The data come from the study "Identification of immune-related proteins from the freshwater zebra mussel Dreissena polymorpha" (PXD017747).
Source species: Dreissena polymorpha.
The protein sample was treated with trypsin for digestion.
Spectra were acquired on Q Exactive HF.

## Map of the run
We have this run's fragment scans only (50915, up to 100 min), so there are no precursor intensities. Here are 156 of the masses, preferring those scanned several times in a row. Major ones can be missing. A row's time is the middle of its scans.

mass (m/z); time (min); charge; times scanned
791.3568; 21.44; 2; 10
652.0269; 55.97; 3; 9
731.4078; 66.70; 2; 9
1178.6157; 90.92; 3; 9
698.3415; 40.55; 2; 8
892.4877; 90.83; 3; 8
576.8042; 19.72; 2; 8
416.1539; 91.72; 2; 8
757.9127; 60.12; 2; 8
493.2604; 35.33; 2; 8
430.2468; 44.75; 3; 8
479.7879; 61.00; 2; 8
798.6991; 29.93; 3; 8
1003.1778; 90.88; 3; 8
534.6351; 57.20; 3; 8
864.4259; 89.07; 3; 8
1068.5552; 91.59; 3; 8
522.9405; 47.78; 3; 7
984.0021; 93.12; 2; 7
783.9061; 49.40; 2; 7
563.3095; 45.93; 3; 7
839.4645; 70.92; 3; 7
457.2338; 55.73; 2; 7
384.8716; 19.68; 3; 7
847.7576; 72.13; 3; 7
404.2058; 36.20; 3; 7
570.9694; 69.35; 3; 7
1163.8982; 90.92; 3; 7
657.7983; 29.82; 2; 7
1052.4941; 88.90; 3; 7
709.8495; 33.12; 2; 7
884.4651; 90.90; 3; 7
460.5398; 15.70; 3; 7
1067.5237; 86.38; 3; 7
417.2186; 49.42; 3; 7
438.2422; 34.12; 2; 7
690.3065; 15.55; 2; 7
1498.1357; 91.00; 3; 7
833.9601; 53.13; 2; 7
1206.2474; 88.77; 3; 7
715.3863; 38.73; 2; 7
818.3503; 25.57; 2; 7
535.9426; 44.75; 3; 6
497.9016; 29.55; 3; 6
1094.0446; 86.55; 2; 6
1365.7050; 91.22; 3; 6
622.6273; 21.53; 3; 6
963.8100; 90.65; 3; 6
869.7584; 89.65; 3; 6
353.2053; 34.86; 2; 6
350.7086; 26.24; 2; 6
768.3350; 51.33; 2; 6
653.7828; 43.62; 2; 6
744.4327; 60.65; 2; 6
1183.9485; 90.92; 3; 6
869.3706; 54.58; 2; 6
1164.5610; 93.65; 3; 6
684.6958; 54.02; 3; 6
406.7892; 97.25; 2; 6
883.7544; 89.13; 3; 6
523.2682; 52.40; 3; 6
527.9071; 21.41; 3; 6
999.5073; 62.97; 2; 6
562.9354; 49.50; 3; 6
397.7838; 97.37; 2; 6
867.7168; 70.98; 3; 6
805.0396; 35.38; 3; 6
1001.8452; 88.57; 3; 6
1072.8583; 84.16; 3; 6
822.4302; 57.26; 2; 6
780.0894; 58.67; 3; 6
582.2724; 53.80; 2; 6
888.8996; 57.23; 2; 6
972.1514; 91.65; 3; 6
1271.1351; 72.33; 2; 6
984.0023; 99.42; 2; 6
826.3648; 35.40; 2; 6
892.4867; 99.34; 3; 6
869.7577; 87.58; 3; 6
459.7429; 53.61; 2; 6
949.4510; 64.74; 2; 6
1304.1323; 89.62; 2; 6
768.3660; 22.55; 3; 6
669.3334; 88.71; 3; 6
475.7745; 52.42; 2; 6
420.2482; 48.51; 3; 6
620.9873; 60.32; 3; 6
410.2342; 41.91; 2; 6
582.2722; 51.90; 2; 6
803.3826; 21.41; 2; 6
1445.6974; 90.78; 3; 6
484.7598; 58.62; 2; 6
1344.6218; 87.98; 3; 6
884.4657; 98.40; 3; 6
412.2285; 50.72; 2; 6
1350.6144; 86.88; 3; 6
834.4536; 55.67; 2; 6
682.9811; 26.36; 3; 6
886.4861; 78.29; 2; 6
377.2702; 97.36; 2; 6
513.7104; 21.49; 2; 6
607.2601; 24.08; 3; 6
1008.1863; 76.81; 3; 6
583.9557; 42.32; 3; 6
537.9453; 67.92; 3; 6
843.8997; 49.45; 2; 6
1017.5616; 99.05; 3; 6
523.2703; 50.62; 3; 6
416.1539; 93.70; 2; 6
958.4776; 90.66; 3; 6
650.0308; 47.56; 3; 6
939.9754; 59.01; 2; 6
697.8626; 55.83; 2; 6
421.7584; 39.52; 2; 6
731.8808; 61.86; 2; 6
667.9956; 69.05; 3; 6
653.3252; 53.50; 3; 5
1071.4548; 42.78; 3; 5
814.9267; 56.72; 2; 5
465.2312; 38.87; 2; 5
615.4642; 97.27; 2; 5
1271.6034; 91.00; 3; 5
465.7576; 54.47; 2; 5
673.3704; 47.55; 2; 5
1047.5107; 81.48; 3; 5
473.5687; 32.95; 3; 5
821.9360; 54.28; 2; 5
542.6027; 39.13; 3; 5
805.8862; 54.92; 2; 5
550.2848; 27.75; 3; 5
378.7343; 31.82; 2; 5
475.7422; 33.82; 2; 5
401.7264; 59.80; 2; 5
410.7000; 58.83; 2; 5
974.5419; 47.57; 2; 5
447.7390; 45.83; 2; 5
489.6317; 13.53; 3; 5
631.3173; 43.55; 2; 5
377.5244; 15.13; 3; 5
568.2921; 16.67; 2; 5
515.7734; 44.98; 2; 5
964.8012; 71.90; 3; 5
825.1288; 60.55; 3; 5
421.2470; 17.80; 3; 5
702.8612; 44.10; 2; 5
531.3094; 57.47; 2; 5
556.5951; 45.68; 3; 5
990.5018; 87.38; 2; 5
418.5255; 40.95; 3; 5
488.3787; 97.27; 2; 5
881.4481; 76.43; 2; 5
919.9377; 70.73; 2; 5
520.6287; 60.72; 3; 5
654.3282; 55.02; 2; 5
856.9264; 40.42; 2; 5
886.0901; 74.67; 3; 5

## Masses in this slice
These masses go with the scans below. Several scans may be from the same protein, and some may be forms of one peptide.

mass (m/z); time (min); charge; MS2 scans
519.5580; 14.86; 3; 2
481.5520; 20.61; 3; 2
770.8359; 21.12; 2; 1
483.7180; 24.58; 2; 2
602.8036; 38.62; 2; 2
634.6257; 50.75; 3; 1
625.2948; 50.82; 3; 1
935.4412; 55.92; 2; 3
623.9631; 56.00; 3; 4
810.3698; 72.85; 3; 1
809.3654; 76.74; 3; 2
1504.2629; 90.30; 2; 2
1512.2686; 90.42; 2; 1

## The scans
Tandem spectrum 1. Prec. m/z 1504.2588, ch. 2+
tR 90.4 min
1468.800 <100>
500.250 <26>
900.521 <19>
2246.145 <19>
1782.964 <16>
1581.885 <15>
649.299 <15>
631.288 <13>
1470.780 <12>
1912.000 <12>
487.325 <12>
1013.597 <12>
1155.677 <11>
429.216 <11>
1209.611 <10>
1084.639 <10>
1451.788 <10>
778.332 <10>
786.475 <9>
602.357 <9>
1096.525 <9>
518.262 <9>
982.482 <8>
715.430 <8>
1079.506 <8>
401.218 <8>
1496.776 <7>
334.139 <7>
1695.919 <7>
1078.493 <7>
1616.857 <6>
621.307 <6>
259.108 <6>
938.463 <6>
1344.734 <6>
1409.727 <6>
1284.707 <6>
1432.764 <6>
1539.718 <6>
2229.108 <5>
Explained peaks: y4 = 487.33, y5 +D = 602.36, y6 +L = 715.43, y7 +A = 786.48, y8 +N = 900.52, y9 +L = 1013.60, y10 +A = 1084.64, y11 +A = 1155.68, y12 +E = 1284.71, y14 +PS = 1468.80, y15 +L = 1581.89, y16 +N = 1695.92, y17 +S = 1782.96, y18 +E = 1912.00, y21 +GNY = 2246.15, b3 +EFG = 334.14, b5 +IA = 518.26, b6 +M = 649.30, b10 = 1096.53, b14 = 1539.72, y14-NH3 = 1451.79, y21-NH3 = 2229.11, b2-H2O = 259.11, b4-H2O = 429.22, b5-H2O = 500.25, b6-H2O = 631.29, b10-H2O = 1078.49, b10-NH3 = 1079.51, a6 = 621.31
Match: EFGIAMIGNYESNLPSEAALNALDNILK
Probability correct: 0.99
Protein: Peptidoglycan-recognition protein (DPMN_056893, A0A9D4CSJ6)

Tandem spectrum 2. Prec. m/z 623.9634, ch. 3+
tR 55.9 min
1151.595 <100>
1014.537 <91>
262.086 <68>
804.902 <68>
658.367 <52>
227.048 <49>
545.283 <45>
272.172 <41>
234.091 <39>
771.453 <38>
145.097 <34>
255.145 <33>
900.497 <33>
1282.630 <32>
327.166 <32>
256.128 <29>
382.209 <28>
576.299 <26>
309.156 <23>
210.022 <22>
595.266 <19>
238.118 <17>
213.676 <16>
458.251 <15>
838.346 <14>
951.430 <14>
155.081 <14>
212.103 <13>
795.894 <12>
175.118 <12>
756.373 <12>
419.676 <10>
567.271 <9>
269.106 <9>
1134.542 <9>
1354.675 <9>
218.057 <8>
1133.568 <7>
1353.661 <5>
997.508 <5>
Explained peaks: y1 +R = 175.12, y2 +P = 272.17, y3 +W = 458.25, y4 +S = 545.28, y5 +I = 658.37, y6 +I = 771.45, y7 +E = 900.50, y8 +N = 1014.54, y9 +H = 1151.60, y9²⁺ = 576.30, y10 +M = 1282.63, y11 +A = 1353.66, y13²⁺ +GT = 756.37, y14²⁺ +P = 804.90, b2 +TC[+57.0215] = 262.09, y2-NH3 = 255.15, y8-NH3 = 997.51, y14-H2O²⁺ = 795.89, b8-H2O²⁺ = 419.68, a2 = 234.09, int PG = 155.08, int PGT-H2O = 238.12, int PGT = 256.13, int MH = 269.11, int PGTA = 327.17, int PGTAMH = 595.27, y11 isotope = 1354.68
Match: TC[+57.0215]PGTAMHNEIISWPR
Probability correct: 0.99
Protein: Peptidoglycan-recognition protein (DPMN_056893, A0A9D4CSJ6)

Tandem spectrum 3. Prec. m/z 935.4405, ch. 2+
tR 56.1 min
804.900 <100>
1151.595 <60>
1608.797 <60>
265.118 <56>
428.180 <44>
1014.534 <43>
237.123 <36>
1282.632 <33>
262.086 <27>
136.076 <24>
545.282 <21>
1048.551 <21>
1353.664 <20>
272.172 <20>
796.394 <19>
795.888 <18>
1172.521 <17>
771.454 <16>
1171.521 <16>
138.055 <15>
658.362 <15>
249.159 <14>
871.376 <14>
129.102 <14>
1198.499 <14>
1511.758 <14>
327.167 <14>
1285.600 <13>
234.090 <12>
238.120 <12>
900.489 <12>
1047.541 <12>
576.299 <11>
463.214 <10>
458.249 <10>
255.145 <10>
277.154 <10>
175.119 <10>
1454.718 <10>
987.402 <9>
Same neutral mass as scan 2, in a different charge state and at about the same time. Recurring here: that scan's y6, y7, y8, y9, y9²⁺, y10, y11 and y14²⁺.
Explained peaks: y1 +R = 175.12, y2 +P = 272.17, y3 +W = 458.25, y4 +S = 545.28, y5 +I = 658.36, y6 +I = 771.45, y7 +E = 900.49, y8 +N = 1014.53, y9 +H = 1151.60, y9²⁺ = 576.30, y10 +M = 1282.63, y11 +A = 1353.66, y12 +T = 1454.72, y13 +G = 1511.76, y14 +P = 1608.80, y14²⁺ = 804.90, b2 +TC[+57.0215] = 262.09, y2-NH3 = 255.15, y14-H2O²⁺ = 795.89, y14-NH3²⁺ = 796.39, a2 = 234.09, int PGTA = 327.17
Match: TC[+57.0215]PGTAMHNEIISWPR
Probability correct: 0.99
Protein: Peptidoglycan-recognition protein (DPMN_056893, A0A9D4CSJ6)

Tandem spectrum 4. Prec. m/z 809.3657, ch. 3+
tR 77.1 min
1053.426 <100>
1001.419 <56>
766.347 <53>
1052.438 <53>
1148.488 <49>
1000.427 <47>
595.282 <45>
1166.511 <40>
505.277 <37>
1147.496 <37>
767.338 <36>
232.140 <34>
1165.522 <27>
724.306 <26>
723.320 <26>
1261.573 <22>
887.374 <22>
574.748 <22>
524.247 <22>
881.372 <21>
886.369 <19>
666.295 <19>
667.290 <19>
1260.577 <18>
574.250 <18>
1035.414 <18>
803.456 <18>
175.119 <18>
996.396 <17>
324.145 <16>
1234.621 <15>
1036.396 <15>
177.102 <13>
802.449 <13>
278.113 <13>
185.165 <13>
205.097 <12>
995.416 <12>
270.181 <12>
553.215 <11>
Explained peaks: y1 +R = 175.12, y2 +G = 232.14, y4 +YE = 524.25, y5 +A = 595.28, y7 +GN = 766.35, y8 +D = 881.37, y9 +N[+0.9840] = 996.40, y10 +G = 1053.43, y11 +I = 1166.51, b2 +HW = 324.15, b4 +ND = 553.22, b5 +I = 666.30, b6 +G = 723.32, b8 +YN = 1000.43, b9 +F = 1147.50, b9²⁺ = 574.25, b10 +L = 1260.58, y10-H2O = 1035.41, y10-NH3 = 1036.40, y11-H2O = 1148.49, y11-H2O²⁺ = 574.75, y12-H2O = 1261.57, int YN = 278.11
Match: HWNDIGYNFLIGN[+0.9840]DGNAYEGR
Probability correct: 0.75
Runners-up: HWNDIGYNFLIGNDGNAYEGR as its M+1 isotope (0.10); none of these (0.15)
Protein: Peptidoglycan-recognition protein (DPMN_056893, A0A9D4CSJ6)

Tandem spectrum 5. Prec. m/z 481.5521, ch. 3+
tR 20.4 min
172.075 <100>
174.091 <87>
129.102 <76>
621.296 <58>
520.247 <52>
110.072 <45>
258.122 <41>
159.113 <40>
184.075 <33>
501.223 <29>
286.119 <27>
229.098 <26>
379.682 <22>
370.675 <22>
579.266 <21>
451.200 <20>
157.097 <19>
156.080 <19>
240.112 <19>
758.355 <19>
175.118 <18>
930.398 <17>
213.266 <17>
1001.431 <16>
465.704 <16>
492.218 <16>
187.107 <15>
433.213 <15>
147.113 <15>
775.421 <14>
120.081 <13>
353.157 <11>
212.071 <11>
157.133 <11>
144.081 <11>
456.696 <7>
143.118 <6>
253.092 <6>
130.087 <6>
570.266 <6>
Explained peaks: y1 +R = 175.12, y5 = 433.21, y6 +S = 520.25, y7 +T = 621.30, y8 +H = 758.36, y8²⁺ = 379.68, y10 +GD = 930.40, y10²⁺ = 465.70, y11 +A = 1001.43, y11²⁺ = 501.22, y13²⁺ +GV = 579.27, b2 +[+42.0106]-GW = 286.12, b6 = 570.27, y8-H2O²⁺ = 370.68, y10-H2O²⁺ = 456.70, y11-H2O²⁺ = 492.22, a2 = 258.12, int GV-CO = 129.10, int GV = 157.10, int DH = 253.09, H immonium = 110.07
Match: [+42.0106]-GWGVAGDHTSGGGSR
Probability correct: 0.75
Runners-up: none of these (0.25)
Protein: Peptidoglycan-recognition protein (DPMN_056893, A0A9D4CSJ6), if the peptide is right

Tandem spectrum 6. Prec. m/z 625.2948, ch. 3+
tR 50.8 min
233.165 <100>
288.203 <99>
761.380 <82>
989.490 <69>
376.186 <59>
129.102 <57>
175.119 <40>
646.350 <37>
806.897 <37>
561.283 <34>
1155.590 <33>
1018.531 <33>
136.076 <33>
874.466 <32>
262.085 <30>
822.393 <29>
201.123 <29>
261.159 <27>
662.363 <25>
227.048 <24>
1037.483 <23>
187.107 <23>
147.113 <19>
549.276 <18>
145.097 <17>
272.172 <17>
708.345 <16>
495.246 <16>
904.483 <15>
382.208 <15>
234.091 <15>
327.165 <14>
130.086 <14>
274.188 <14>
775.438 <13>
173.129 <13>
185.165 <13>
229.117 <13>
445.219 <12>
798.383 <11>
Relative to scan 2, the neutral mass is about 3.99 Da heavier. The peaks in common include that scan's b2, y1 and y2. Moved by the same mass: scan 2's y4 to 549.28, y5 to 662.36, y6 to 775.44, y7 to 904.48, y8 to 1018.53.
Explained peaks: y1 +R = 175.12, y2 +P = 272.17, y4 +SW[+3.9949] = 549.28, y5 +I = 662.36, y6 +I = 775.44, y7 +E = 904.48, y8 +N = 1018.53, y9 +H = 1155.59, y14²⁺ = 806.90, b2 +TC[+57.0215] = 262.09, y3-NH3 = 445.22, y14-NH3²⁺ = 798.38, a2 = 234.09, int PGTA = 327.17
Match: TC[+57.0215]PGTAMHNEIISW[+3.9949]PR
Probability correct: 0.90
Protein: Peptidoglycan-recognition protein (DPMN_056893, A0A9D4CSJ6)

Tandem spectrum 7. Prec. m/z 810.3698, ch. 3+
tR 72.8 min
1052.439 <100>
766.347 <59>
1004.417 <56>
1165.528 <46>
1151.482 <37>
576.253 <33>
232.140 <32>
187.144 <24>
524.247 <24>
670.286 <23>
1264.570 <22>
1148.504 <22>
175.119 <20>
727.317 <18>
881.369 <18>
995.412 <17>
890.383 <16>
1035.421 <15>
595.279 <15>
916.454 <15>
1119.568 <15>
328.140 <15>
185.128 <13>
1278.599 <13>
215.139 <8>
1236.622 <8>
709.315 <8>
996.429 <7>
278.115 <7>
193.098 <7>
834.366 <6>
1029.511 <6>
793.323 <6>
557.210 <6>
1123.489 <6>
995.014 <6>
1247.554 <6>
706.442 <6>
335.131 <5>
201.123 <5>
Explained peaks: y1 +R = 175.12, y2 +G = 232.14, y4 +YE = 524.25, y5 +A = 595.28, y6 +N = 709.32, y7 +G = 766.35, y8 +D = 881.37, y9 +N = 995.41, y10 +G = 1052.44, y11 +I = 1165.53, y12 +L = 1278.60, b2 +HW[+3.9949] = 328.14, b4 +ND = 557.21, b5 +I = 670.29, b6 +G = 727.32, b7 +Y = 890.38, b8 +N = 1004.42, b9 +F = 1151.48, b9²⁺ = 576.25, b10 +L = 1264.57, y10-NH3 = 1035.42, y11-NH3 = 1148.50, b10-NH3 = 1247.55, a9 = 1123.49, int YN = 278.12
Match: HW[+3.9949]NDIGYNFLIGNDGNAYEGR
Probability correct: 0.90
Protein: Peptidoglycan-recognition protein (DPMN_056893, A0A9D4CSJ6)

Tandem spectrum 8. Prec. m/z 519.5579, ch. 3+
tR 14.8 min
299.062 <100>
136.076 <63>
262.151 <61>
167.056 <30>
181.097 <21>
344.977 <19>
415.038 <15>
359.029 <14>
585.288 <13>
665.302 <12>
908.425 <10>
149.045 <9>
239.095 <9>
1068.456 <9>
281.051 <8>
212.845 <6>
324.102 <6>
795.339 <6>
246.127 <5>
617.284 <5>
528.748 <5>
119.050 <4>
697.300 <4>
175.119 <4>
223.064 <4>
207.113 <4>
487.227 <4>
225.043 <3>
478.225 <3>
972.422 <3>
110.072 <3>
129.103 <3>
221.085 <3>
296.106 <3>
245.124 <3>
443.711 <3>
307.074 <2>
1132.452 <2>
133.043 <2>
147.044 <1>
Explained peaks: y1 +R = 175.12, y2 +S = 262.15, y4 +TD = 478.23, y7²⁺ +HRD = 443.71, y8²⁺ +S = 487.23, y10²⁺ +LM[+15.9949] = 617.28, y11²⁺ +C[+57.0215] = 697.30, b2 +YC[+57.0215] = 324.10, y2-NH3 = 245.12, y10-CH4SO²⁺ = 585.29, y11-CH4SO²⁺ = 665.30, a2 = 296.11, H immonium = 110.07, C(cam) immonium = 133.04, Y immonium = 136.08
Match: YC[+57.0215]LM[+15.9949]SHRDTDSR
Probability correct: 0.99
Protein: Peptidoglycan-recognition protein (DPMN_056893, A0A9D4CSJ6)

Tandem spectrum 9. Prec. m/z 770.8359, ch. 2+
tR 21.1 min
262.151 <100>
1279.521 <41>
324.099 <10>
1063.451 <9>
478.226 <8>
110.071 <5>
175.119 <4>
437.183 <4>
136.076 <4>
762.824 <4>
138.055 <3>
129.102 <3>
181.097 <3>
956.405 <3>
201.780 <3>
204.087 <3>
Relative to scan 8, this peptide measures about 15.99 Da lighter. Shared peaks include that scan's b2, y1, y2 and y4.
Explained peaks: y1 +R = 175.12, y2 +S = 262.15, y4 +TD = 478.23, b2 +YC[+57.0215] = 324.10, b3 +L = 437.18, b8 = 1063.45, b10 +TD = 1279.52, y8-NH3 = 956.41, H immonium = 110.07, Y immonium = 136.08
Match: YC[+57.0215]LMSHRDTDSR
Probability correct: 0.90
Protein: Peptidoglycan-recognition protein (DPMN_056893, A0A9D4CSJ6)

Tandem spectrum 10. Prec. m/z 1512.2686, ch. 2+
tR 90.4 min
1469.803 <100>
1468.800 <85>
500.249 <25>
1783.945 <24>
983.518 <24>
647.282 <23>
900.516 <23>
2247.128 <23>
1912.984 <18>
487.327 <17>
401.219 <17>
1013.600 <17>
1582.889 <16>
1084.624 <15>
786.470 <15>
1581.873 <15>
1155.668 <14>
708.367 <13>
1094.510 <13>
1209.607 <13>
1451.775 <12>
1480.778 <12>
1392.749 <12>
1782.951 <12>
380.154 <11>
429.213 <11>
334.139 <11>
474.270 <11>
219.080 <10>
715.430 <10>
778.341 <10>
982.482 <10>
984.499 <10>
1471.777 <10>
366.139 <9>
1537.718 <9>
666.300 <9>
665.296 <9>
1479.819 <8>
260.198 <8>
Relative to scan 1, this peptide measures about 16.02 Da heavier. Shared peaks include scan 1's y7, y8, y9, y10, y11, y14, y15 and y17.
Explained peaks: y2 +LK = 260.20, y4 +NI = 487.33, y6 +LD = 715.43, y7 +A = 786.47, y8 +N = 900.52, y9 +L = 1013.60, y10 +A = 1084.62, y11 +A = 1155.67, y14 +PSE = 1468.80, y15 +L = 1581.87, y17 +SN = 1782.95, b3 +EFG = 334.14, b6 +IAM[+15.9949] = 665.30, y14-NH3 = 1451.78, b4-H2O = 429.21, b5-H2O = 500.25, b6-H2O = 647.28, b10-H2O = 1094.51, b14-H2O = 1537.72, int AM[+15.9949] = 219.08, y14 isotope = 1469.80, y15 isotope = 1582.89, y17 isotope = 1783.95
Match: EFGIAM[+15.9949]IGNYESNLPSEAALNALDNILK
Probability correct: 0.90
Protein: Peptidoglycan-recognition protein (DPMN_056893, A0A9D4CSJ6)

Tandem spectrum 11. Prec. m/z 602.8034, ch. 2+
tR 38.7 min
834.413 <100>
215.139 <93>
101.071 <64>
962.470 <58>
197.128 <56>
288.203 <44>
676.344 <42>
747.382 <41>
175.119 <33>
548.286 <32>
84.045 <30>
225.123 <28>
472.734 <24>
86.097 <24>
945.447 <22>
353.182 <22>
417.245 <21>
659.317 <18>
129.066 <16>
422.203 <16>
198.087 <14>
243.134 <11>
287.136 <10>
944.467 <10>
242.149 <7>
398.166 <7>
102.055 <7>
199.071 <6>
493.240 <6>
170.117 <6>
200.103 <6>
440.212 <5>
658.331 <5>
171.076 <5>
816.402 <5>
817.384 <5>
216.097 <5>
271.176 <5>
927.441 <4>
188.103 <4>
Explained peaks: y1 +R = 175.12, y2 +I = 288.20, y3 +E = 417.25, y4 +M = 548.29, y5 +Q = 676.34, y6 +A = 747.38, y7 +S = 834.41, y8 +Q = 962.47, b2 +EI = 243.13, y2-NH3 = 271.18, y5-H2O = 658.33, y5-NH3 = 659.32, y7-H2O = 816.40, y7-NH3 = 817.38, y8-H2O = 944.47, y8-NH3 = 945.45, y8-H2O²⁺ = 472.73, b2-H2O = 225.12, b3-H2O = 353.18, b4-H2O = 440.21, a1 = 102.06, a2 = 215.14, int QS-CO = 188.10, int QS-H2O = 198.09, int AQ = 200.10, int QS = 216.10, int IQ = 242.15, int QSA = 287.14, E-H2O immonium = 84.05, L/I immonium = 86.10, Q immonium = 101.07
Match: EIQSAQMEIR
Probability correct: 0.99
Protein: Peptidoglycan-recognition protein (DPMN_056893, A0A9D4CSJ6)

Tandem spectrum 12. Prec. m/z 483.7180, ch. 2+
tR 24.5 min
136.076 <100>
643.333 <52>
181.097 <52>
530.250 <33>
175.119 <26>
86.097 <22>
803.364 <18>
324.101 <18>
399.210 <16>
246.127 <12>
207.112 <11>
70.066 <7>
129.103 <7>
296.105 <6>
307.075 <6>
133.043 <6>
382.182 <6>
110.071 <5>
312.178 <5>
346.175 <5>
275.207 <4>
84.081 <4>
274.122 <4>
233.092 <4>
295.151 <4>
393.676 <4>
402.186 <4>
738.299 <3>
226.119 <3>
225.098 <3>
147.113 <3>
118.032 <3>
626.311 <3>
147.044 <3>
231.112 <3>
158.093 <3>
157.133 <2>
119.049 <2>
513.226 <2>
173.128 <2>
Relative to scan 8, the neutral mass is about 590.23 Da lighter. The peaks in common include scan 8's b2 and y1. Moved by the same mass, divided by the ion's charge: scan 8's y11²⁺ to 402.19 (y6²⁺ here).
Explained peaks: y1 +R = 175.12, y2 +H = 312.18, y3 +S = 399.21, y4 +M = 530.25, y5 +L = 643.33, y6 +C[+57.0215] = 803.36, y6²⁺ = 402.19, b2 +YC[+57.0215] = 324.10, y1-NH3 = 158.09, y2-NH3 = 295.15, y3-NH3 = 382.18, y4-NH3 = 513.23, y5-NH3 = 626.31, y6-NH3²⁺ = 393.68, a2 = 296.11, int SH = 225.10, int C[+57.0215]L-CO = 246.13, int C[+57.0215]L = 274.12, L/I immonium = 86.10, H immonium = 110.07, C(cam) immonium = 133.04, Y immonium = 136.08
Match: YC[+57.0215]LMSHR
Probability correct: 0.99
Protein: Peptidoglycan-recognition protein (DPMN_056893, A0A9D4CSJ6)

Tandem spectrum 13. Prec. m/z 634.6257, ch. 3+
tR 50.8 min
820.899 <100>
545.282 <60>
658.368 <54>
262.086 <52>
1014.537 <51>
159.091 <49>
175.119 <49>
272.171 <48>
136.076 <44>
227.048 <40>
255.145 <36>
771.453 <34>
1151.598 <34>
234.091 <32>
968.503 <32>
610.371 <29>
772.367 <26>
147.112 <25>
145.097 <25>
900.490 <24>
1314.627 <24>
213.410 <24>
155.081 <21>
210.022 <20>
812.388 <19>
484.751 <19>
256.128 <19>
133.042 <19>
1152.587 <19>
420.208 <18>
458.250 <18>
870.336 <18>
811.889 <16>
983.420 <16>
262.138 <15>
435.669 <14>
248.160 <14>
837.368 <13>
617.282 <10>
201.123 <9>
Against scan 2, this peptide measures about 31.99 Da heavier. Shared peaks include scan 2's y2, y3, y4, y5, y6, y7, y8 and y9. Moved by the same mass, divided by the ion's charge: scan 2's y10 to 1314.63, y13²⁺ to 772.37, y14²⁺ to 820.90.
Explained peaks: y1 +R = 175.12, y2 +P = 272.17, y3 +W = 458.25, y4 +S = 545.28, y5 +I = 658.37, y6 +I = 771.45, y7 +E = 900.49, y8 +N = 1014.54, y9 +H = 1151.60, y10 +M[+31.9898] = 1314.63, y13²⁺ +GTA = 772.37, y14²⁺ +P = 820.90, b2 +TC[+57.0215] = 262.09, y2-NH3 = 255.15, y14-H2O²⁺ = 811.89, y14-NH3²⁺ = 812.39, b8-H2O = 870.34, b8-H2O²⁺ = 435.67, a2 = 234.09, int PG = 155.08, int IS = 201.12, int PGT = 256.13, C(cam) immonium = 133.04, W immonium = 159.09
Match: TC[+57.0215]PGTAM[+31.9898]HNEIISWPR
Probability correct: 0.85
Runners-up: none of these (0.15)
Protein: Peptidoglycan-recognition protein (DPMN_056893, A0A9D4CSJ6)

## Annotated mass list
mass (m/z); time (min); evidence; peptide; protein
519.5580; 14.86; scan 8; YC[+57.0215]LM[+15.9949]SHRDTDSR; Peptidoglycan-recognition protein (A0A9D4CSJ6)
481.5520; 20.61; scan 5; [+42.0106]-GWGVAGDHTSGGGSR (uncertain); Peptidoglycan-recognition protein (A0A9D4CSJ6), if the peptide is right
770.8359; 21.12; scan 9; YC[+57.0215]LMSHRDTDSR; Peptidoglycan-recognition protein (A0A9D4CSJ6)
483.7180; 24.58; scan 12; YC[+57.0215]LMSHR; Peptidoglycan-recognition protein (A0A9D4CSJ6)
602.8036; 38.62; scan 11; EIQSAQMEIR; Peptidoglycan-recognition protein (A0A9D4CSJ6)
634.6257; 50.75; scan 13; TC[+57.0215]PGTAM[+31.9898]HNEIISWPR; Peptidoglycan-recognition protein (A0A9D4CSJ6)
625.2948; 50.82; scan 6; TC[+57.0215]PGTAMHNEIISW[+3.9949]PR; Peptidoglycan-recognition protein (A0A9D4CSJ6)
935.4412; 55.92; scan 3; TC[+57.0215]PGTAMHNEIISWPR; Peptidoglycan-recognition protein (A0A9D4CSJ6)
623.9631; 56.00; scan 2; TC[+57.0215]PGTAMHNEIISWPR; Peptidoglycan-recognition protein (A0A9D4CSJ6)
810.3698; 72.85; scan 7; HW[+3.9949]NDIGYNFLIGNDGNAYEGR; Peptidoglycan-recognition protein (A0A9D4CSJ6)
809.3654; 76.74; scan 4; HWNDIGYNFLIGN[+0.9840]DGNAYEGR (uncertain); Peptidoglycan-recognition protein (A0A9D4CSJ6)
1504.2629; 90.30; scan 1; EFGIAMIGNYESNLPSEAALNALDNILK; Peptidoglycan-recognition protein (A0A9D4CSJ6)
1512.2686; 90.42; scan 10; EFGIAM[+15.9949]IGNYESNLPSEAALNALDNILK; Peptidoglycan-recognition protein (A0A9D4CSJ6)

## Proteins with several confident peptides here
- Scans 1, 2, 3, 4, 6, 7, 8, 9, 10, 11, 12 and 13: 6 peptides of Peptidoglycan-recognition protein (DPMN_056893, A0A9D4CSJ6). These scans cover residues 73-103, 119-146 and 158-185 of its 190 residues. Scan 5 may belong here too.